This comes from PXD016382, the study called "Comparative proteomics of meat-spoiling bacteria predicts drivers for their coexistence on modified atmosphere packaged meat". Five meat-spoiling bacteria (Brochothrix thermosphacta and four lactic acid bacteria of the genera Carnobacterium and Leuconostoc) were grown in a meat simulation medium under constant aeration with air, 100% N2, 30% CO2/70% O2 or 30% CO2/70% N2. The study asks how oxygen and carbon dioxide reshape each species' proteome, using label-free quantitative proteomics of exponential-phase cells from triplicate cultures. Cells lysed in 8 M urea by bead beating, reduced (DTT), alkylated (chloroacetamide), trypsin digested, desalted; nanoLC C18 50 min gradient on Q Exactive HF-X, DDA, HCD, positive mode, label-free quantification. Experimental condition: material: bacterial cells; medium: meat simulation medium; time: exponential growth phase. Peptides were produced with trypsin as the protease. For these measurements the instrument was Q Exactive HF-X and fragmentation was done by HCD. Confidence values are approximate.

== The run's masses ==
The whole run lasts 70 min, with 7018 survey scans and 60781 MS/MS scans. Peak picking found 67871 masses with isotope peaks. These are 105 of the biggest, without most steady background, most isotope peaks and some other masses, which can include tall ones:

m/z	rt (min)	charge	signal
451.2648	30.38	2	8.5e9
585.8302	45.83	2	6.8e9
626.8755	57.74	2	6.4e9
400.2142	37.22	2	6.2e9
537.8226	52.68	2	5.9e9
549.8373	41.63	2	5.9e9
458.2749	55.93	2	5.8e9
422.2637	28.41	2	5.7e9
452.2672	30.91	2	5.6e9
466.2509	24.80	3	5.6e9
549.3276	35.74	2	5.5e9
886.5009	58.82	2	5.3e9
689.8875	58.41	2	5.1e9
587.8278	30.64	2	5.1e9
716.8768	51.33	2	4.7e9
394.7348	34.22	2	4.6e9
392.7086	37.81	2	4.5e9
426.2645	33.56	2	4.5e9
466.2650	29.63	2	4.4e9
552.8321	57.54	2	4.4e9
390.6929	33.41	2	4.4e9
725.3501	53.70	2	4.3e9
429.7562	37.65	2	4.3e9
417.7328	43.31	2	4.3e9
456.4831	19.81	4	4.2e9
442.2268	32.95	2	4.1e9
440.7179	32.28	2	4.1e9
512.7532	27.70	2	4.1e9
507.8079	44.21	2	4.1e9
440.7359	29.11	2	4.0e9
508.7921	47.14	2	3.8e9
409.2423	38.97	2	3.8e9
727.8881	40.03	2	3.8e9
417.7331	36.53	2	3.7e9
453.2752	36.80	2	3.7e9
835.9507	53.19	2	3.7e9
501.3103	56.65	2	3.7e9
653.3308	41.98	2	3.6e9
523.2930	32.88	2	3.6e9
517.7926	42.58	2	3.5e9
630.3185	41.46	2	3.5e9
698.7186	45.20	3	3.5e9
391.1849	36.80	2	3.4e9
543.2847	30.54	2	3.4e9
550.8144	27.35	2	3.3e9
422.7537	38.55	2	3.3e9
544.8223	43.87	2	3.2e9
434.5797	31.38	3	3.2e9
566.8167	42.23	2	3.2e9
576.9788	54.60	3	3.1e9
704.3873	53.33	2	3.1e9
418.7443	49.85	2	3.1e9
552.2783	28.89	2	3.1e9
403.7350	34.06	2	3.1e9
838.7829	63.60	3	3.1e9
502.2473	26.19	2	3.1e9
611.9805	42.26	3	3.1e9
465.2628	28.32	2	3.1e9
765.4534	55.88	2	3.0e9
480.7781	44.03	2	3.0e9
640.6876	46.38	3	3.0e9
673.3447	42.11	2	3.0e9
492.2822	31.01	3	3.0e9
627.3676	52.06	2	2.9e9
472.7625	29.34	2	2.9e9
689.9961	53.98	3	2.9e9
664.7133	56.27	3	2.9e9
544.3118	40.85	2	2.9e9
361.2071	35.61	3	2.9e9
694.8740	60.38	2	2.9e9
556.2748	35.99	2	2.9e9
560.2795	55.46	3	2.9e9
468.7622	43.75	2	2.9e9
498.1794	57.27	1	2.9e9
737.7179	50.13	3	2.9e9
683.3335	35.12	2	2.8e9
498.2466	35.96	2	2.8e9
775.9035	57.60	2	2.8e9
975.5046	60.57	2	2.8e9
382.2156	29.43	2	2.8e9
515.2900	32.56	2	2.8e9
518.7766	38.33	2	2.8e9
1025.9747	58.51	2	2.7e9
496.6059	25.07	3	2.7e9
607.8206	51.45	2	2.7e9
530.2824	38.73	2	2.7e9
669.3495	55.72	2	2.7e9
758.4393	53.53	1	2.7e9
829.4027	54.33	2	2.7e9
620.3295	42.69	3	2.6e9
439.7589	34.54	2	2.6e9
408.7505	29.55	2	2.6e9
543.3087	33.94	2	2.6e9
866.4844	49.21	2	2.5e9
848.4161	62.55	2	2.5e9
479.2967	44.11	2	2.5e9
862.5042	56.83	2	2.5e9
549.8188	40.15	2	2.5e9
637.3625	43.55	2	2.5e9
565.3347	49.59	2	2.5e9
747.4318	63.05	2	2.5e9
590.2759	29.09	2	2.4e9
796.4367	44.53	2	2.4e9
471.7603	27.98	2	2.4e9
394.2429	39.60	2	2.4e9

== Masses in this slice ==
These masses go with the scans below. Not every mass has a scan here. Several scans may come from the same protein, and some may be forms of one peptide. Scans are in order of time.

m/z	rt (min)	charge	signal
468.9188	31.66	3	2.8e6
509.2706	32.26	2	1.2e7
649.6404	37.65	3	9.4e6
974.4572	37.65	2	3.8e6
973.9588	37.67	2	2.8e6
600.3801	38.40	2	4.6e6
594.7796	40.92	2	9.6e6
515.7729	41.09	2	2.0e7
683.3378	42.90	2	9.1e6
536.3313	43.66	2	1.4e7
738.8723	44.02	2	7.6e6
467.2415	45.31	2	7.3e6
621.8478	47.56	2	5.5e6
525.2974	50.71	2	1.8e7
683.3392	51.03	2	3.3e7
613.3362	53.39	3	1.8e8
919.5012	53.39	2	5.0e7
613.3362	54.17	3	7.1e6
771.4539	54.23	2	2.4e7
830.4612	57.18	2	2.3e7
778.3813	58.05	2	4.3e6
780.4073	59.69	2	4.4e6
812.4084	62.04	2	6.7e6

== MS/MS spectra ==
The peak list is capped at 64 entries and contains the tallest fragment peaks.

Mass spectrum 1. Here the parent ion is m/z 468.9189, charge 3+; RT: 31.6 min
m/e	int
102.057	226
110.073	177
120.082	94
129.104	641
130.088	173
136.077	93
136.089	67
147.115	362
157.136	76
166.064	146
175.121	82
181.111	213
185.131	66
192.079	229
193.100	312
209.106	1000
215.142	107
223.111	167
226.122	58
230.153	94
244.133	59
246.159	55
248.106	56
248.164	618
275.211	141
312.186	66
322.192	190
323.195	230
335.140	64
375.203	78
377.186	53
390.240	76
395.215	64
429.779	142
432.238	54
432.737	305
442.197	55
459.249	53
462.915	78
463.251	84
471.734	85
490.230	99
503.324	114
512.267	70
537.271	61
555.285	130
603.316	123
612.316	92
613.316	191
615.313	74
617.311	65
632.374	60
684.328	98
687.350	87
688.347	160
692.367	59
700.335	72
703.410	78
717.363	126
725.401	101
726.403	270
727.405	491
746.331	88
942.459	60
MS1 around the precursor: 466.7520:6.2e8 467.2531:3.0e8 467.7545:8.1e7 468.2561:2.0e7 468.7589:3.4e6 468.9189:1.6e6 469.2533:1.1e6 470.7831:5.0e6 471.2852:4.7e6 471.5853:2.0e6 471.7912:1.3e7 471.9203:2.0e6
Peptide: ESDKLEAELDKK (90%)
Protein: ABC-F family ATP-binding cassette domain-containing protein (KII88_07910, A0AB35G1C3)
Matched peaks: y1 = 147.115; y2 = 275.211; y3 = 390.240; y4 = 503.324; y5 = 632.374; y6 = 703.410; y1-H2O = 129.104; y1-NH3 = 130.088; b4-H2O = 442.197; b5-H2O = 555.285; b6-H2O = 684.328; a1 = 102.057; p-H2O+++ = 462.915; p-H2O+++ isotope = 463.251

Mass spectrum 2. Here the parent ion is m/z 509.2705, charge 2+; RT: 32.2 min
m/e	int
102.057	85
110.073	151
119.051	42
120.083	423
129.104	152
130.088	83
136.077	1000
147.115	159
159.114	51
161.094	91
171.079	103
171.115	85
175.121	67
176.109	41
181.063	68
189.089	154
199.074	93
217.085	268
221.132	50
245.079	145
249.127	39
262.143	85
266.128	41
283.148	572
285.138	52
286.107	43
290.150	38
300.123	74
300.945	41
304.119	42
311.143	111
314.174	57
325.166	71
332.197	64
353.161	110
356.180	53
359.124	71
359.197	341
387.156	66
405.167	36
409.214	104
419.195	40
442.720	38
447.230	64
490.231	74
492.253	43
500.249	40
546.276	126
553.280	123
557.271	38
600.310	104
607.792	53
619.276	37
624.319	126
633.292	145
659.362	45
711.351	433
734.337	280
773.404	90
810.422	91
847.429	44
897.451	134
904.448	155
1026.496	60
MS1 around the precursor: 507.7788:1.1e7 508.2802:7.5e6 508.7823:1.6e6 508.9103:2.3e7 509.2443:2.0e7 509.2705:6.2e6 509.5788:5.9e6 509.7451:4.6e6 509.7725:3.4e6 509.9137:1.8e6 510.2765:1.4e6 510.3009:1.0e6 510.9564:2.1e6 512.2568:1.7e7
Peptide: IGITGEN(deam)GAGK (90%)
Protein: ABC-F family ATP-binding cassette domain-containing protein (KII88_07910, A0AB35G1C3)
Matched peaks: y1 = 147.115; y4 = 332.197; y7 = 633.292; y8 = 734.337; y9 = 847.429; y10 = 904.448; b2 = 171.115; y1-H2O = 129.104; y1-NH3 = 130.088; E immonium = 102.057

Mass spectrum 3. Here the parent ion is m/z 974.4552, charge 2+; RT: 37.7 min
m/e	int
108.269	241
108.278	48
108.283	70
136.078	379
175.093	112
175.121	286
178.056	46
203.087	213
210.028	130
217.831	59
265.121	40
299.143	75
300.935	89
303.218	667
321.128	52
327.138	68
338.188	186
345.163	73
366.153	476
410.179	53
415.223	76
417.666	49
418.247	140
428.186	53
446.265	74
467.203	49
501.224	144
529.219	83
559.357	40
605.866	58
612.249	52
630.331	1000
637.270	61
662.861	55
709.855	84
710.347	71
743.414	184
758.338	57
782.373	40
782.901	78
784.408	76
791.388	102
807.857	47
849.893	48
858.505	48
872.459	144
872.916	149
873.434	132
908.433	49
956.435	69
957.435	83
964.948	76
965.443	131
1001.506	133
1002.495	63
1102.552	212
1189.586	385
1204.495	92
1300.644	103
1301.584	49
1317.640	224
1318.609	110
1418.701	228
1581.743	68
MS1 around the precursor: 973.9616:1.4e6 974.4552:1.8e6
Peptide: MAYYTQSTEEIPDDKR as its M+1 isotope (99%)
Protein: ABC-F family ATP-binding cassette domain-containing protein (KII88_07910, A0AB35G1C3)
Matched peaks: y1 = 175.121; y2 = 303.218; y3 = 418.247; y5 = 630.331; y6 = 743.414; y7 = 872.459; y8 = 1001.506; y9 = 1102.552; y10 = 1189.586; y11 = 1317.640; y12 = 1418.701; y12++ = 709.855; y13++ = 791.388; y14++ = 872.916; y15++ = 908.433; b2 = 203.087; b3 = 366.153; b4 = 529.219; b10 = 1204.495; y13-H2O++ = 782.373; a2 = 175.093; a4 = 501.224; p-H2O++ = 964.948; p-NH3++ = 965.443; int. YT = 265.121; int. YY-CO = 299.143; int. YY = 327.138; int. YYT-H2O = 410.179; int. YYT = 428.186; Y immonium = 136.078

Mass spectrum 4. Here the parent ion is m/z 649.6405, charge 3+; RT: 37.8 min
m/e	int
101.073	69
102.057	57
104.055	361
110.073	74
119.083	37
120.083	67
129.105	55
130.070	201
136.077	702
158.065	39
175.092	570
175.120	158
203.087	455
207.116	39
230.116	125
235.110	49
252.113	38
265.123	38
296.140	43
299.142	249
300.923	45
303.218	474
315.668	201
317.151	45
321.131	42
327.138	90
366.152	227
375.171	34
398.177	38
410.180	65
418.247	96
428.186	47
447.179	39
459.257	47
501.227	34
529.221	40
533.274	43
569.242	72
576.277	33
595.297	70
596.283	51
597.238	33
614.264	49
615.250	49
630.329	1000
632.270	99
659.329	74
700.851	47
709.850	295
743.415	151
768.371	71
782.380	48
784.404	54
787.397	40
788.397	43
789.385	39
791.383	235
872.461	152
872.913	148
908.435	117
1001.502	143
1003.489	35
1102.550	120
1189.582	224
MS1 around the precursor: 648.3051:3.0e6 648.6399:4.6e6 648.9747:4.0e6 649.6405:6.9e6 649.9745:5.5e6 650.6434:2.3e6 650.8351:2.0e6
Peptide: MAYYTQSTEEIPDDKR (99%)
Protein: ABC-F family ATP-binding cassette domain-containing protein (KII88_07910, A0AB35G1C3)
Matched peaks: y1 = 175.120; y2 = 303.218; y3 = 418.247; y4 = 533.274; y5 = 630.329; y5++ = 315.668; y6 = 743.415; y7 = 872.461; y8 = 1001.502; y9 = 1102.550; y10 = 1189.582; y10++ = 595.297; y11++ = 659.329; y12++ = 709.850; y13++ = 791.383; y14++ = 872.913; y15++ = 908.435; b2 = 203.087; b3 = 366.152; b4 = 529.221; y12-H2O++ = 700.851; y13-H2O++ = 782.380; a2 = 175.092; a4 = 501.227; int. AY-CO = 207.116; int. TQ = 230.116; int. AY = 235.110; int. YT = 265.123; int. YY-CO = 299.142; int. TQS = 317.151; int. YY = 327.138; int. AYY = 398.177; int. YYT = 428.186; int. STEE = 447.179; Q immonium = 101.073; E immonium = 102.057; M immonium = 104.055; Y immonium = 136.077

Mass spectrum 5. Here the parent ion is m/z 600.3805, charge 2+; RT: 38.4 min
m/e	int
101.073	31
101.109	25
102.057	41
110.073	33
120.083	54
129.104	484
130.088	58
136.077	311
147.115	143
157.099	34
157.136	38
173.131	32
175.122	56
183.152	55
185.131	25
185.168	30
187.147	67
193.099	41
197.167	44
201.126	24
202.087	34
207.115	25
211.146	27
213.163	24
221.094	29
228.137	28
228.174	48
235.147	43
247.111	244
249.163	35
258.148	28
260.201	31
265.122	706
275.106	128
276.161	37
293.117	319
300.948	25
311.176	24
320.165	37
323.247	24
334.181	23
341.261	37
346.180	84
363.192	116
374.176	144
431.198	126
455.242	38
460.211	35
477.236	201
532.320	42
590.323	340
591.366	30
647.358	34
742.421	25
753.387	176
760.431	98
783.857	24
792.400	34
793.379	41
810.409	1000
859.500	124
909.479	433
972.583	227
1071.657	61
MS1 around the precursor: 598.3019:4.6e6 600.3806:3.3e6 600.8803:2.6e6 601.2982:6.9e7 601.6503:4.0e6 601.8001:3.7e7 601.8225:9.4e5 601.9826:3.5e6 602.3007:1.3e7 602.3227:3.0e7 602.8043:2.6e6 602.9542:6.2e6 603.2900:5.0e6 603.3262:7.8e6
Peptide: KVIVIDNASIK (90%)
Protein: ABC-F family ATP-binding cassette domain-containing protein (KII88_07910, A0AB35G1C3)
Matched peaks: y1 = 147.115; y2 = 260.201; y5 = 532.320; y7 = 760.431; y8 = 859.500; y9 = 972.583; y10 = 1071.657; b2 = 228.174; b3 = 341.261; y1-H2O = 129.104; y1-NH3 = 130.088; y5-NH3++ = 258.148; y7-H2O = 742.421; b2-NH3 = 211.146; b3-H2O = 323.247; a1 = 101.109
Likely also present: EYVGYLNSEK/2 at m/z 601.30, with y2 = 276.161; b2 = 293.117; y3 = 363.192; y4 = 477.236; y5 = 590.323; y6 = 753.387; y7 = 810.409; y8 = 909.479

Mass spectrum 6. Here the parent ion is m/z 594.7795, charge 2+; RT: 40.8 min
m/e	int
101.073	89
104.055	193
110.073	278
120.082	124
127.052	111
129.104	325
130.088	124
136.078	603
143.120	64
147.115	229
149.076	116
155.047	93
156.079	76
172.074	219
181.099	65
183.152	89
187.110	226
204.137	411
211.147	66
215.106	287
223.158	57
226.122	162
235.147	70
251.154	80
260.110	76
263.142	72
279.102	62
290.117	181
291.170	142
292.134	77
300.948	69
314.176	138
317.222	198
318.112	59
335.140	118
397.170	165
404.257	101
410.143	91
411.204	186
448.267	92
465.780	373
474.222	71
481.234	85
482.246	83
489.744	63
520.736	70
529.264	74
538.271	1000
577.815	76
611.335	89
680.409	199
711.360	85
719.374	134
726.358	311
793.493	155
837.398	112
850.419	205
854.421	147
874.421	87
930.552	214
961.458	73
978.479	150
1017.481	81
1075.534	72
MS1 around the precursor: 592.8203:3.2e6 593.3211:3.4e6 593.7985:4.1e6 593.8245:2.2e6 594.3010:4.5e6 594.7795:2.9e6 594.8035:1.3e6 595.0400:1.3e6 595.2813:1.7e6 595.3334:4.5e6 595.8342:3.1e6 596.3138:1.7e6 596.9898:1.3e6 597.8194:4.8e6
Peptide: GNYQDYMIGK (99%)
Protein: ABC-F family ATP-binding cassette domain-containing protein (KII88_07910, A0AB35G1C3)
Matched peaks: y1 = 147.115; y2 = 204.137; y3 = 317.222; y4 = 448.267; y5 = 611.335; y6 = 726.358; y7 = 854.421; y8 = 1017.481; b2 = 172.074; b3 = 335.140; y1-H2O = 129.104; y1-NH3 = 130.088; y2-NH3 = 187.110; y7-NH3 = 837.398; b2-NH3 = 155.047; b3-NH3 = 318.112; int. DYM = 410.143; Q immonium = 101.073; M immonium = 104.055; Y immonium = 136.078

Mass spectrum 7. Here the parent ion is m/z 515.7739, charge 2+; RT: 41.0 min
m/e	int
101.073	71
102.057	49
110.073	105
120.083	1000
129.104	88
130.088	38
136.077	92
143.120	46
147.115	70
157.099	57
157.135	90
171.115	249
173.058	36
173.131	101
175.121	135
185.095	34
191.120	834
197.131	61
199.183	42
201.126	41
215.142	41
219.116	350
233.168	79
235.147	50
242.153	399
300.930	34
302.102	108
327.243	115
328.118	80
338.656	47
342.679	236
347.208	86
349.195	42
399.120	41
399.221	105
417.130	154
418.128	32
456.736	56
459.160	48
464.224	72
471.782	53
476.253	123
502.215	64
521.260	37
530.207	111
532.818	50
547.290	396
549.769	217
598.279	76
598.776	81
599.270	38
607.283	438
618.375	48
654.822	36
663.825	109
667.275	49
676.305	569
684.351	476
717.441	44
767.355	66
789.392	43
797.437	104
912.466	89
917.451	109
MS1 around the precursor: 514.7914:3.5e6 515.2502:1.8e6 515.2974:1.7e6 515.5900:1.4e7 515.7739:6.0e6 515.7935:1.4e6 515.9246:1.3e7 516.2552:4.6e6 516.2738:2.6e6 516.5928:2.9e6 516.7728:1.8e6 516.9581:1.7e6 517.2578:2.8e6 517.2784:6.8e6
Peptide: LGAIPDDMAK (99%)
Protein: ABC-F family ATP-binding cassette domain-containing protein (KII88_07910, A0AB35G1C3)
Matched peaks: y1 = 147.115; y3 = 349.195; y4 = 464.224; y6 = 676.305; y6++ = 338.656; y7 = 789.392; y9 = 917.451; b2 = 171.115; b3 = 242.153; y1-H2O = 129.104; y1-NH3 = 130.088; y2-NH3 = 201.126; a2 = 143.120

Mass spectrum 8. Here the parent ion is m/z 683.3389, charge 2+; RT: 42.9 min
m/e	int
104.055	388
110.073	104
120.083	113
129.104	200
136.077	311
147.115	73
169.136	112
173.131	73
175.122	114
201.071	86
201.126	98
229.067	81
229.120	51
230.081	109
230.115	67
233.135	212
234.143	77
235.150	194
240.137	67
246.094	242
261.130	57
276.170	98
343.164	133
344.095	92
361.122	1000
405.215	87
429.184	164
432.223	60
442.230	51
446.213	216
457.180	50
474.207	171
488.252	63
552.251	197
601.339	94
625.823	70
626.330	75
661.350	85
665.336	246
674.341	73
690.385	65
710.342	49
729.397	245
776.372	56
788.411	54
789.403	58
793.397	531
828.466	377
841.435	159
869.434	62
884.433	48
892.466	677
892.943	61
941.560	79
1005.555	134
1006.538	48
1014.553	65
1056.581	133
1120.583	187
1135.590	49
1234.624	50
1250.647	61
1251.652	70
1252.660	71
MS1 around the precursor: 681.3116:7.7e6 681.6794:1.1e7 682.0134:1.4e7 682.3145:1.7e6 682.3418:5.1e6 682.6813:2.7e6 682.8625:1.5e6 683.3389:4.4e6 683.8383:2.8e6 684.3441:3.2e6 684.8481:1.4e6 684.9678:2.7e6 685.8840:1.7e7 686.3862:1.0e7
Peptide: MNDIVQIM(ox)ETR (99%)
Protein: Small ribosomal subunit protein uS17 (rpsQ, A0AB35G0R4)
Matched peaks: y1 = 175.122; y2 = 276.170; y3 = 405.215; y4 = 552.251; y5 = 665.336; y6 = 793.397; y7 = 892.466; y8 = 1005.555; y9 = 1120.583; y10 = 1234.624; b2 = 246.094; b3 = 361.122; b4 = 474.207; y4-CH4SO = 488.252; y5-CH4SO = 601.339; y6-CH4SO = 729.397; y6-NH3 = 776.372; y7-CH4SO = 828.466; y9-CH4SO = 1056.581; b2-NH3 = 229.067; b3-NH3 = 344.095; b4-NH3 = 457.180; a4 = 446.213; int. DI-CO = 201.126; int. DI = 229.120; int. ND = 230.081; int. IM(ox)-CO = 233.135; int. IM(ox) = 261.130; int. NDI = 343.164; M immonium = 104.055

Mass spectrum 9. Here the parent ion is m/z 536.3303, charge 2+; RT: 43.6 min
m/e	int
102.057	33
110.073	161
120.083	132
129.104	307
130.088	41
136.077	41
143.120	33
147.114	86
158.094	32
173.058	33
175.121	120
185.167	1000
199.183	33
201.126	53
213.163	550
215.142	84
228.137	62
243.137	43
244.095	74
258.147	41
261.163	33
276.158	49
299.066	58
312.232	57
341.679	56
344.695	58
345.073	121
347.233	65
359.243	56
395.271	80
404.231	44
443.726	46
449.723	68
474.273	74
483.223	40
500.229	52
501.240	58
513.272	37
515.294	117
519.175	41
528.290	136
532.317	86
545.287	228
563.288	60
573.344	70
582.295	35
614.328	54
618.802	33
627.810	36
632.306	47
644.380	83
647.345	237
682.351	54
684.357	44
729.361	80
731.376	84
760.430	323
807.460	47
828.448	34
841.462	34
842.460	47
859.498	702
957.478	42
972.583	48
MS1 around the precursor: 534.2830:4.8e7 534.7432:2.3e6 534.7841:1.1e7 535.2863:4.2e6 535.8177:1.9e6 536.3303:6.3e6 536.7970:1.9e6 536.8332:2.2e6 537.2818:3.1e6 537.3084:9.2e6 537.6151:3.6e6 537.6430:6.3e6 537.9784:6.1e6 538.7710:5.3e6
Against scan 5, this peptide measures about 128.10 Da lighter. Shared peaks include scan 5's y1, y5, y7, y8 and y9. Moved by the same mass: scan 5's b3 to 213.163 (b2 here).
Peptide: VIVIDNASIK (99%)
Protein: ABC-F family ATP-binding cassette domain-containing protein (KII88_07910, A0AB35G1C3)
Matched peaks: y1 = 147.114; y3 = 347.233; y5 = 532.317; y6 = 647.345; y7 = 760.430; y8 = 859.498; y9 = 972.583; b2 = 213.163; b3 = 312.232; y1-H2O = 129.104; y1-NH3 = 130.088; y5-NH3 = 515.294; y5-NH3++ = 258.147; a2 = 185.167; int. SI = 201.126

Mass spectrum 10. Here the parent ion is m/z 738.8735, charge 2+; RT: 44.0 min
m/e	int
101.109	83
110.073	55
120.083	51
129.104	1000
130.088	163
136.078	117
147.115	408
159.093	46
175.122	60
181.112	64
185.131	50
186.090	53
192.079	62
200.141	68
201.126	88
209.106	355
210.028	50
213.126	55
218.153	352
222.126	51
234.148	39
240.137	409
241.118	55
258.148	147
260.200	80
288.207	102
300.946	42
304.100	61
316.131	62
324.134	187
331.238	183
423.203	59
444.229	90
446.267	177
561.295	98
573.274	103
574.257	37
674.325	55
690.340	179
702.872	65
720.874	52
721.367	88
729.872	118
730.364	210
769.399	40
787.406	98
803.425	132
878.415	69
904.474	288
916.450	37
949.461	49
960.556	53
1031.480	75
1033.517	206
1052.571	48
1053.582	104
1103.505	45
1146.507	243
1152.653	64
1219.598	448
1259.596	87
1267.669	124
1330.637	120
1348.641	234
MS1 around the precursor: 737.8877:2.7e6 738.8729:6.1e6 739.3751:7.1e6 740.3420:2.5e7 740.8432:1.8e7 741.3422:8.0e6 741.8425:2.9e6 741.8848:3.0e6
Peptide: KEWETIEDDIAK (99%)
Protein: ABC-F family ATP-binding cassette domain-containing protein (KII88_07910, A0AB35G1C3)
Matched peaks: y1 = 147.115; y2 = 218.153; y3 = 331.238; y4 = 446.267; y5 = 561.295; y6 = 690.340; y7 = 803.425; y8 = 904.474; y9 = 1033.517; y10 = 1219.598; y11 = 1348.641; b2 = 258.148; b3 = 444.229; b4 = 573.274; b5 = 674.325; b6 = 787.406; b7 = 916.450; b8 = 1031.480; b9 = 1146.507; b10 = 1259.596; b11 = 1330.637; y1-H2O = 129.104; y1-NH3 = 130.088; y2-H2O = 200.141; y2-NH3 = 201.126; b2-H2O = 240.137; b2-NH3 = 241.118; b6-H2O = 769.399; a1 = 101.109; p-H2O++ = 729.872; p-NH3++ = 730.364; int. IA = 185.131; int. EW = 316.131; W immonium = 159.093

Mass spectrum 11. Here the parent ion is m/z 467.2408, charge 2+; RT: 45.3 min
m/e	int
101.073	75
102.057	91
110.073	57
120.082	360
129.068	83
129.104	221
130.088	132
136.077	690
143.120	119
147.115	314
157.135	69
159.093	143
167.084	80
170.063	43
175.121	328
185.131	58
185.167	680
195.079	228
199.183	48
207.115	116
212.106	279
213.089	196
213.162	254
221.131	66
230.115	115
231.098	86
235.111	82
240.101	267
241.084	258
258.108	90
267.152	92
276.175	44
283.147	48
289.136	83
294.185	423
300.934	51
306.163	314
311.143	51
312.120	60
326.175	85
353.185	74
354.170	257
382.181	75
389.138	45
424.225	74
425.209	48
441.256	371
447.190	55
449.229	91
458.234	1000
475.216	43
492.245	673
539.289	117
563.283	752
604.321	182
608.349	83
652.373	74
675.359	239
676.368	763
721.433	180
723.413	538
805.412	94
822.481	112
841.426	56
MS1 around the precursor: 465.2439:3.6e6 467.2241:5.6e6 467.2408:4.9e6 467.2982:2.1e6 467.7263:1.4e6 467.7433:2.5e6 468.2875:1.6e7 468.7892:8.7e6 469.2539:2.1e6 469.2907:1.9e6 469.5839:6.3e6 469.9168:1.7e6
Peptide: QELAWMR (99%)
Protein: ABC-F family ATP-binding cassette domain-containing protein (KII88_07910, A0AB35G1C3)
Matched peaks: y1 = 175.121; y2 = 306.163; y3 = 492.245; y4 = 563.283; y5 = 676.368; y6 = 805.412; y2-NH3 = 289.136; y3-NH3 = 475.216; b2-H2O = 240.101; b2-NH3 = 241.084; b3-H2O = 353.185; b3-NH3 = 354.170; b4-H2O = 424.225; b4-NH3 = 425.209; a1 = 101.073; a2 = 230.115; p-H2O++ = 458.234; int. LA-CO = 157.135; int. LA = 185.131; E immonium = 102.057; W immonium = 159.093

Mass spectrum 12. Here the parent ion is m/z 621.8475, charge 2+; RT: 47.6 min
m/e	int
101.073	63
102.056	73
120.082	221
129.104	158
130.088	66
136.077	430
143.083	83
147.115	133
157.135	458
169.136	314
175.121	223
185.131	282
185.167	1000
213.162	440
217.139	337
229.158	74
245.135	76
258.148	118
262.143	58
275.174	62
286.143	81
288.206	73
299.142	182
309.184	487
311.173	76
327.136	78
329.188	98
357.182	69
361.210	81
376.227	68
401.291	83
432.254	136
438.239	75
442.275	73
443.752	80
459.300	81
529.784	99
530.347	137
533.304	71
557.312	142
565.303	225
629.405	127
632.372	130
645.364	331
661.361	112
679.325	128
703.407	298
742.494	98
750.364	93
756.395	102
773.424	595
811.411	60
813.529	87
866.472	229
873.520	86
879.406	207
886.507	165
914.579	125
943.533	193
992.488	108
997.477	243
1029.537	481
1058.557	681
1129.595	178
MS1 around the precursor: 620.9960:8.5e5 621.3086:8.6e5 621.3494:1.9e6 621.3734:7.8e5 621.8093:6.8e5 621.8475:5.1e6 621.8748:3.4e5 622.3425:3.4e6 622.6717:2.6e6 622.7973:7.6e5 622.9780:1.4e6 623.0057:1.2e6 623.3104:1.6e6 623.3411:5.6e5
Peptide: no peptide assigned

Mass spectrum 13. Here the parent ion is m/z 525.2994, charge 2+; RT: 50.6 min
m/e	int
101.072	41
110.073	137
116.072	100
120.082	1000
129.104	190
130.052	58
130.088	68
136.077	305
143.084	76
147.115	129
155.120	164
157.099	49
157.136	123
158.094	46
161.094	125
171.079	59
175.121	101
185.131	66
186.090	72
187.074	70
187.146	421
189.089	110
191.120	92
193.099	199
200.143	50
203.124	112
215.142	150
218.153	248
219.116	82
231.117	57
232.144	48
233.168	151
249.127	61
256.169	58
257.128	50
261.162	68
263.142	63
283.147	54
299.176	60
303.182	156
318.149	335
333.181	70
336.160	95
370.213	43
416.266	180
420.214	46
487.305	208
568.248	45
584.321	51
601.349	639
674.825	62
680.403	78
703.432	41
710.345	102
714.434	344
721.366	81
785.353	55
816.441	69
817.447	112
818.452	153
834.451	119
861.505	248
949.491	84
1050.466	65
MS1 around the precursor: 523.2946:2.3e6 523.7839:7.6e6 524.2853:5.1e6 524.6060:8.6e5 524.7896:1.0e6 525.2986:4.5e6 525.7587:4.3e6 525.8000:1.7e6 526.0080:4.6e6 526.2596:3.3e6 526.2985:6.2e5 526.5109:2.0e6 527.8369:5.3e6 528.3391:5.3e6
Peptide: STFLNAIAGR (99%)
Protein: ABC-F family ATP-binding cassette domain-containing protein (KII88_07910, A0AB35G1C3)
Matched peaks: y1 = 175.121; y2 = 232.144; y3 = 303.182; y4 = 416.266; y5 = 487.305; y6 = 601.349; y7 = 714.434; y8 = 861.505; b2 = 189.089; b3 = 336.160; b8 = 818.452; y1-NH3 = 158.094; y6-NH3 = 584.321; b2-H2O = 171.079; b3-H2O = 318.149; a2 = 161.094; int. AI-CO = 157.136; int. AI = 185.131; int. NA = 186.090; int. TF-H2O = 231.117; int. FL-CO = 233.168; int. TF = 249.127; int. AIA = 256.169; int. FL = 261.162; int. LNA = 299.176; int. NAIA = 370.213; F immonium = 120.082

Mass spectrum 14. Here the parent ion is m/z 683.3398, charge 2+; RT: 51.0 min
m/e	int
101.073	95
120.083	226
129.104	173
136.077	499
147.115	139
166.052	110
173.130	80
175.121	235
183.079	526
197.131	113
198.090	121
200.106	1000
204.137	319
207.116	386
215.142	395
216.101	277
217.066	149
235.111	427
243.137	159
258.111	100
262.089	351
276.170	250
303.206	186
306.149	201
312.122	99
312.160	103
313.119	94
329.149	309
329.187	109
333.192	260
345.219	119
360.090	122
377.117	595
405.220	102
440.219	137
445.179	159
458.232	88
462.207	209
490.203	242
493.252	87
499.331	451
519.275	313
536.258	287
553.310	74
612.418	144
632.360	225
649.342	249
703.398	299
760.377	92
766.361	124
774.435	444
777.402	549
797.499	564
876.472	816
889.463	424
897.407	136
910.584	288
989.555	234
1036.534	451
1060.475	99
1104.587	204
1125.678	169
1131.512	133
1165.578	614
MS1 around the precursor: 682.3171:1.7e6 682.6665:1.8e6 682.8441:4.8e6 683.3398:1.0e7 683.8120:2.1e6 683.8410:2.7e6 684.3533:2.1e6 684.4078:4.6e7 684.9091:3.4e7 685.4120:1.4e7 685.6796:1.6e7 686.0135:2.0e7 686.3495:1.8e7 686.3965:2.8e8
Peptide: M(ox)NDIVQIMETR (99%)
Protein: Small ribosomal subunit protein uS17 (rpsQ, A0AB35G0R4)
Matched peaks: y1 = 175.121; y2 = 276.170; y4 = 536.258; y5 = 649.342; y6 = 777.402; y7 = 876.472; y8 = 989.555; y9 = 1104.587; b2 = 262.089; b3 = 377.117; b4 = 490.203; y6-NH3 = 760.377; b2-CH4SO = 198.090; b3-CH4SO = 313.119; b3-NH3 = 360.090; a4 = 462.207; Q immonium = 101.073

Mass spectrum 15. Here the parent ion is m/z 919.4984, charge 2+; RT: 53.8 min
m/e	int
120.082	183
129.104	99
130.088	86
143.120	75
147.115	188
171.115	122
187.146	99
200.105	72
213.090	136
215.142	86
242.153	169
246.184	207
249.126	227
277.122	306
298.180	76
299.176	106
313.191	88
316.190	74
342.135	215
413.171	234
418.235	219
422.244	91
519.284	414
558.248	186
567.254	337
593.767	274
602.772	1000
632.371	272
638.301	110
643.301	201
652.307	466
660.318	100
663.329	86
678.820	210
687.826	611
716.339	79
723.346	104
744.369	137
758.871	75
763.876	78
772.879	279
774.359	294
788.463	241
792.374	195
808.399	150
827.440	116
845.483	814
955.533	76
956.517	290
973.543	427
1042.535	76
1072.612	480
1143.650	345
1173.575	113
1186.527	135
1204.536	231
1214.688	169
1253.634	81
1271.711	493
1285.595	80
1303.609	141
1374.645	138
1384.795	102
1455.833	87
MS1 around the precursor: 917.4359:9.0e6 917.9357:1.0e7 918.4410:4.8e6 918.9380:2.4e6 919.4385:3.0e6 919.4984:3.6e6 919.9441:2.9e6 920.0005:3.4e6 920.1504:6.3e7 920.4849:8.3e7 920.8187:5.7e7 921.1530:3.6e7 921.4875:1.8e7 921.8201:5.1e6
Peptide: TITVAVDTYVTHAVYGK (90%)
Protein: Small ribosomal subunit protein uS17 (rpsQ, A0AB35G0R4)
Matched peaks: y1 = 147.115; y9++ = 519.284; y11 = 1253.634; b2 = 215.142; b3 = 316.190; y1-H2O = 129.104; y1-NH3 = 130.088; b3-H2O = 298.180; a2 = 187.146

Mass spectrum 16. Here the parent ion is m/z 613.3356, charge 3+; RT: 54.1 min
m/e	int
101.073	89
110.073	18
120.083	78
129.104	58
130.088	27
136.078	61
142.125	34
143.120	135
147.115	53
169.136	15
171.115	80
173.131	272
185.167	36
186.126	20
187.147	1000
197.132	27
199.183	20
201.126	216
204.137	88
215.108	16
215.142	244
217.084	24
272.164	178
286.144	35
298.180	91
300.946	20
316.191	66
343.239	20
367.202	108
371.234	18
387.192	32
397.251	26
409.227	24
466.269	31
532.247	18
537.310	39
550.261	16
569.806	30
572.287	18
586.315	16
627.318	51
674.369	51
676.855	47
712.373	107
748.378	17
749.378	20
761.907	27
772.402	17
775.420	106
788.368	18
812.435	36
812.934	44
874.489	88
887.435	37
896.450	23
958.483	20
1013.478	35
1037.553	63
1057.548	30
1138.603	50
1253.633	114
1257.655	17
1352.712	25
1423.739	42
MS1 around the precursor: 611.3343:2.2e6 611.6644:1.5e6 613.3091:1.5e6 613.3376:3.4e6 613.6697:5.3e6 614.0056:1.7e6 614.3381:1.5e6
The same neutral mass as scan 15, in a different charge state and at about the same time. The peaks in common include scan 15's b2, b3, y1 and y11.
Peptide: TITVAVDTYVTHAVYGK (99%)
Protein: Small ribosomal subunit protein uS17 (rpsQ, A0AB35G0R4)
Matched peaks: y1 = 147.115; y2 = 204.137; y3 = 367.202; y4 = 466.269; y5 = 537.310; y6 = 674.369; y7 = 775.420; y8 = 874.489; y9 = 1037.553; y10 = 1138.603; y10++ = 569.806; y11 = 1253.633; y11++ = 627.318; y12 = 1352.712; y12++ = 676.855; y13 = 1423.739; y13++ = 712.373; y14++ = 761.907; y15++ = 812.435; b2 = 215.142; b3 = 316.191; y1-H2O = 129.104; y1-NH3 = 130.088; y2-H2O = 186.126; b2-H2O = 197.132; b3-H2O = 298.180; b4-H2O = 397.251; a2 = 187.147; int. VA-CO = 143.120; int. VA = 171.115; int. TV-CO = 173.131; int. TV = 201.126; int. DT = 217.084; int. TVA = 272.164; int. AVD = 286.144; int. TVAV = 371.234; int. AVDT = 387.192; int. VTHA = 409.227; H immonium = 110.073; Y immonium = 136.078; y15++ isotope = 812.934

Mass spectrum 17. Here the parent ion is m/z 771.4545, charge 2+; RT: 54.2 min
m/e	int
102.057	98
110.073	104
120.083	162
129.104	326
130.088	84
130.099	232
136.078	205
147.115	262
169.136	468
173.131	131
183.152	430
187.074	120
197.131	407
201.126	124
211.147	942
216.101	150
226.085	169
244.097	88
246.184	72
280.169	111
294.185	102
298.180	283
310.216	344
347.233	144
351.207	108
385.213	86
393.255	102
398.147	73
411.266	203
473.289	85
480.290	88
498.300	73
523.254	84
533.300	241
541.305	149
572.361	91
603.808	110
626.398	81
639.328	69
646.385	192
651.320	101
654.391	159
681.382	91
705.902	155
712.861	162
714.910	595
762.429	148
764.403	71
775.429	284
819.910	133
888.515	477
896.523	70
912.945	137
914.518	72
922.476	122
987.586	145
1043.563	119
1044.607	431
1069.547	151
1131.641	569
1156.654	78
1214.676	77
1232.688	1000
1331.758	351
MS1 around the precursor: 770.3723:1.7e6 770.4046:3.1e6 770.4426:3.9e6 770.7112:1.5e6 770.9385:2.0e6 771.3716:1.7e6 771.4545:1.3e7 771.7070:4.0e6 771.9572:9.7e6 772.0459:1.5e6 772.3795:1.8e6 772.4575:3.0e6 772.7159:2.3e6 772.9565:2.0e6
Peptide: LPVTSGVIELGETVK (99%)
Protein: ABC-F family ATP-binding cassette domain-containing protein (KII88_07910, A0AB35G1C3)
Matched peaks: y1 = 147.115; y2 = 246.184; y3 = 347.233; y5 = 533.300; y6 = 646.385; y7 = 775.429; y8 = 888.515; y9 = 987.586; y10 = 1044.607; y11 = 1131.641; y12 = 1232.688; y13 = 1331.758; y14++ = 714.910; b2 = 211.147; b3 = 310.216; b4 = 411.266; b5 = 498.300; b7 = 654.391; b9 = 896.523; y1-H2O = 129.104; y1-NH3 = 130.088; y12-H2O = 1214.676; y14-H2O++ = 705.902; b4-H2O = 393.255; b5-H2O = 480.290; a2 = 183.152; a7 = 626.398; int. PV-CO = 169.136; int. GE = 187.074; int. PV = 197.131; int. PVT-H2O = 280.169; int. PVT = 298.180; int. PVTS = 385.213; int. PVTSGV = 541.305; E immonium = 102.057
Likely also present: SLGELEENVVAINR/2 at m/z 771.92, with b2 = 201.126; y4 = 473.289; y5 = 572.361; y8 = 914.518; y9 = 1043.563; y10 = 1156.654

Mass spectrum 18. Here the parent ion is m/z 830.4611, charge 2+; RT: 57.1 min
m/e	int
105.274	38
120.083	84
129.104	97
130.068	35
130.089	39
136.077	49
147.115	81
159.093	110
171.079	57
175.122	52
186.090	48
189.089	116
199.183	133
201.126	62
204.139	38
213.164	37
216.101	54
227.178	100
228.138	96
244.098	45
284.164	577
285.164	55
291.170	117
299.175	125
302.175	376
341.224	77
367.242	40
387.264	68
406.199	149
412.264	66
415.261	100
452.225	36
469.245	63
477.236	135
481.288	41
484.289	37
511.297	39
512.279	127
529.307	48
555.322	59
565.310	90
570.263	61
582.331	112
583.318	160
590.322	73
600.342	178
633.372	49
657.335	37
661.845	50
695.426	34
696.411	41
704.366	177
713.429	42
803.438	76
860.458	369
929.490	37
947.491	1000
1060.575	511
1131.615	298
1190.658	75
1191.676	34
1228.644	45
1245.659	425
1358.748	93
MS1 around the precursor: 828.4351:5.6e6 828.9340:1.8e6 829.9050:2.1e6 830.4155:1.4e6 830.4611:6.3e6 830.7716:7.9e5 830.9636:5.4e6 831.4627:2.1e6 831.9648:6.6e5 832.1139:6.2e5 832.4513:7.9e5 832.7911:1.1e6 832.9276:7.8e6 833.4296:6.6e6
Peptide: TSLLNAISGVNLADSGK (99%)
Protein: ABC-F family ATP-binding cassette domain-containing protein (KII88_07910, A0AB35G1C3)
Matched peaks: y1 = 147.115; y2 = 204.139; y3 = 291.170; y4 = 406.199; y5 = 477.236; y6 = 590.322; y7 = 704.366; y8 = 803.438; y9 = 860.458; y10 = 947.491; y11 = 1060.575; y12 = 1131.615; y13 = 1245.659; y14 = 1358.748; b2 = 189.089; b3 = 302.175; b4 = 415.261; b5 = 529.307; b6 = 600.342; b7 = 713.429; y1-H2O = 129.104; y1-NH3 = 130.089; y10-H2O = 929.490; y13-NH3 = 1228.644; b2-H2O = 171.079; b3-H2O = 284.164; b5-H2O = 511.297; b5-NH3 = 512.279; b6-H2O = 582.331; b6-NH3 = 583.318; a4 = 387.264; int. NA = 186.090; int. LL-CO = 199.183; int. SL = 201.126; int. LL = 227.178; int. LN = 228.138; int. LNA = 299.175; int. LLN = 341.224; int. LLNA = 412.264

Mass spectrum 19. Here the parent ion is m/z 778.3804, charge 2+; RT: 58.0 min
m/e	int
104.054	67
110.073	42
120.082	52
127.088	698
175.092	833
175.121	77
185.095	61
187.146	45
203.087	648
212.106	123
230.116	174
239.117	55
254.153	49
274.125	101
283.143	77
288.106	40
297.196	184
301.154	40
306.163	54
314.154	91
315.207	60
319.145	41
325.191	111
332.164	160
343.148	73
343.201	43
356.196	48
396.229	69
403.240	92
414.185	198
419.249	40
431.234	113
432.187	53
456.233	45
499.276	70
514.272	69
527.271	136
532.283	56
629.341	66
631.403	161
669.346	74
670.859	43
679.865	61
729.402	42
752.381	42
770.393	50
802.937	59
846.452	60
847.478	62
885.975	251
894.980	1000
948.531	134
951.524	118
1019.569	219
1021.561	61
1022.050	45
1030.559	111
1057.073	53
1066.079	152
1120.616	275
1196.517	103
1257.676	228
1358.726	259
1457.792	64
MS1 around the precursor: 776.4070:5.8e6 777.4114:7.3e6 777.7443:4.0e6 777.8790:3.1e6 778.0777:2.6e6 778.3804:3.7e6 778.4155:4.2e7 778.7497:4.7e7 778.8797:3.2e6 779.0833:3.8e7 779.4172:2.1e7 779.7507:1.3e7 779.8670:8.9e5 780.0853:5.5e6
Peptide: MDRWEYLSDIVAG as its M+1 isotope (55%)
Protein: ABC-F family ATP-binding cassette domain-containing protein (KII88_07910, A0AB35G1C3), if the peptide is right
Matched peaks: b9 = 1196.517; b6-H2O++ = 432.187; M immonium = 104.054

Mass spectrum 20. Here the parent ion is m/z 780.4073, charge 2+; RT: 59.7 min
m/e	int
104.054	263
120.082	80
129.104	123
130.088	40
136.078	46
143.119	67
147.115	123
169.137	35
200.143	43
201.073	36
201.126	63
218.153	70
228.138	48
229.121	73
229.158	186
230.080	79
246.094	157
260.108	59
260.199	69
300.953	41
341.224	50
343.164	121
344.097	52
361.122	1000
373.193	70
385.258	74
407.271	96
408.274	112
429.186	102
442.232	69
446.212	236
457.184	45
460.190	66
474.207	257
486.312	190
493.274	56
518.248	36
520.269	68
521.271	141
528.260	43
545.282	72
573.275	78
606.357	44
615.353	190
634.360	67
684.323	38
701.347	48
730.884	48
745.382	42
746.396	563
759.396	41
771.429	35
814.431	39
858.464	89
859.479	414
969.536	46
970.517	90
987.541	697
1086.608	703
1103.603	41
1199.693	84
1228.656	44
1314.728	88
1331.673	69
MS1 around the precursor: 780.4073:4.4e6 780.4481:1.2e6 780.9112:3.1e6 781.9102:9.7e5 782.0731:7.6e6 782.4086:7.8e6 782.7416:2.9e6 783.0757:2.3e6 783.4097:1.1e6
Compared with scan 8, this peptide measures about 194.14 Da heavier. Recurring here: that scan's b2, b3 and b4. Shifted by that mass: that scan's y4 to 746.396 (y6 here), y5 to 859.479 (y7 here), y6 to 987.541 (y8 here), y7 to 1086.608 (y9 here), y8 to 1199.693 (y10 here).
Peptide: MNDIVQIMETRPL (99%)
Protein: Small ribosomal subunit protein uS17 (rpsQ, A0AB35G0R4)
Matched peaks: y2 = 229.158; y3 = 385.258; y4 = 486.312; y5 = 615.353; y6 = 746.396; y7 = 859.479; y8 = 987.541; y9 = 1086.608; y10 = 1199.693; y11 = 1314.728; b2 = 246.094; b3 = 361.122; b4 = 474.207; b5 = 573.275; b7 = 814.431; b11 = 1331.673; y8-H2O = 969.536; y8-NH3 = 970.517; b3-NH3 = 344.097; b4-NH3 = 457.184; a4 = 446.212; a5 = 545.282; int. VQ-CO = 200.143; int. DI-CO = 201.126; int. VQ = 228.138; int. DI = 229.121; int. ND = 230.080; int. IVQ = 341.224; int. NDI = 343.164; int. QIM = 373.193; int. NDIV = 442.232; int. METR = 518.248; M immonium = 104.054

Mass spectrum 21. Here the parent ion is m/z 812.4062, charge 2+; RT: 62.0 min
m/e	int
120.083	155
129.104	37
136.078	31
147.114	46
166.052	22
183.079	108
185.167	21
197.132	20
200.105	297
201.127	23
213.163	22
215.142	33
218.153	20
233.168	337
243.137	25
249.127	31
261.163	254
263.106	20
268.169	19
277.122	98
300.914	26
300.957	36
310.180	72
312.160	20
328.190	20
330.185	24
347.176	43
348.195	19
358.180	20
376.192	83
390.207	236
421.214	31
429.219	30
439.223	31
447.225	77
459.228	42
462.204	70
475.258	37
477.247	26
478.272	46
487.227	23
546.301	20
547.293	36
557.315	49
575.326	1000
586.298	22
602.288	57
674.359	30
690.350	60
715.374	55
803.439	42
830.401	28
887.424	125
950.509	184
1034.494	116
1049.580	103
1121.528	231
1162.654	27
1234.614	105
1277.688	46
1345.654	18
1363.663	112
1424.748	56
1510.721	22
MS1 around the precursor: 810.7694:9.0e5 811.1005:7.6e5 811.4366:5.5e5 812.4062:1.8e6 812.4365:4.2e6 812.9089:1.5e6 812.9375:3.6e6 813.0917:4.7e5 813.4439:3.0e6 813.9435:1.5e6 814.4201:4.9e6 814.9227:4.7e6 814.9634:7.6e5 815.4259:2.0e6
Peptide: IFELSFGDLYEYK (90%)
Protein: ABC-F family ATP-binding cassette domain-containing protein (KII88_07910, A0AB35G1C3)
Matched peaks: y1 = 147.114; y2 = 310.180; y3 = 439.223; y4 = 602.288; y5 = 715.374; y6 = 830.401; y7 = 887.424; y8 = 1034.494; y9 = 1121.528; y10 = 1234.614; y11 = 1363.663; y12 = 1510.721; b2 = 261.163; b3 = 390.207; y1-H2O = 129.104; y3-H2O = 421.214; y11-H2O = 1345.654; a2 = 233.168; int. LSF-H2O = 330.185; int. LSF = 348.195; F immonium = 120.083; Y immonium = 136.078
Likely also present: AQFDLVFLDPPYAK/2 at m/z 812.43, with b2 = 200.105; y2 = 218.153; b3 = 347.176; b4 = 462.204; y4 = 478.272; y5 = 575.326; b6 = 674.359; y6 = 690.350; y7 = 803.439; y8 = 950.509; y9 = 1049.580; y11 = 1277.688

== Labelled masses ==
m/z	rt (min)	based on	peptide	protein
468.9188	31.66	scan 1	ESDKLEAELDKK	ABC-F family ATP-binding cassette domain-containing protein (A0AB35G1C3)
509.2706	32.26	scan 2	IGITGEN(deam)GAGK	ABC-F family ATP-binding cassette domain-containing protein (A0AB35G1C3)
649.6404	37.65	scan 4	MAYYTQSTEEIPDDKR	ABC-F family ATP-binding cassette domain-containing protein (A0AB35G1C3)
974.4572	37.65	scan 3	MAYYTQSTEEIPDDKR as its M+1 isotope	ABC-F family ATP-binding cassette domain-containing protein (A0AB35G1C3)
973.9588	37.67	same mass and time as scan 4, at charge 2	MAYYTQSTEEIPDDKR	ABC-F family ATP-binding cassette domain-containing protein (A0AB35G1C3)
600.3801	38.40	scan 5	KVIVIDNASIK	ABC-F family ATP-binding cassette domain-containing protein (A0AB35G1C3)
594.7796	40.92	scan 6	GNYQDYMIGK	ABC-F family ATP-binding cassette domain-containing protein (A0AB35G1C3)
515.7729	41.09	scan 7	LGAIPDDMAK	ABC-F family ATP-binding cassette domain-containing protein (A0AB35G1C3)
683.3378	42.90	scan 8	MNDIVQIM(ox)ETR	rpsQ
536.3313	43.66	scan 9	VIVIDNASIK	ABC-F family ATP-binding cassette domain-containing protein (A0AB35G1C3)
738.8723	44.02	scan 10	KEWETIEDDIAK	ABC-F family ATP-binding cassette domain-containing protein (A0AB35G1C3)
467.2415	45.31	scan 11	QELAWMR	ABC-F family ATP-binding cassette domain-containing protein (A0AB35G1C3)
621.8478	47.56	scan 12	no label	-
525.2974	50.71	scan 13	STFLNAIAGR	ABC-F family ATP-binding cassette domain-containing protein (A0AB35G1C3)
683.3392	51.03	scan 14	M(ox)NDIVQIMETR	rpsQ
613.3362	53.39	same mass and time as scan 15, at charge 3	TITVAVDTYVTHAVYGK	rpsQ
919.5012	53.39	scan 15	TITVAVDTYVTHAVYGK	rpsQ
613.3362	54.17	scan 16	TITVAVDTYVTHAVYGK	rpsQ
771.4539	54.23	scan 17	LPVTSGVIELGETVK	ABC-F family ATP-binding cassette domain-containing protein (A0AB35G1C3)
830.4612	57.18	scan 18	TSLLNAISGVNLADSGK	ABC-F family ATP-binding cassette domain-containing protein (A0AB35G1C3)
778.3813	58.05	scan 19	MDRWEYLSDIVAG as its M+1 isotope (uncertain)	ABC-F family ATP-binding cassette domain-containing protein (A0AB35G1C3), if the peptide is right
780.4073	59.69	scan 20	MNDIVQIMETRPL	rpsQ
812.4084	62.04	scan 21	IFELSFGDLYEYK	ABC-F family ATP-binding cassette domain-containing protein (A0AB35G1C3)

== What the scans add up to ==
- Scans 1, 2, 3, 4, 5, 6, 7, 9, 10, 11, 13, 17, 18 and 21: 13 peptides of ABC-F family ATP-binding cassette domain-containing protein (KII88_07910, A0AB35G1C3). These scans cover residues 43-59, 225-247, 267-273, 318-328, 348-399, 563-574, 579-588 and 602-613 of its 626 residues. Scan 19 may belong here too.
- Scans 8, 14, 15, 16 and 20: 3 peptides of Small ribosomal subunit protein uS17 (rpsQ, A0AB35G0R4). These scans cover residues 23-39 and 58-70 of its 88 residues.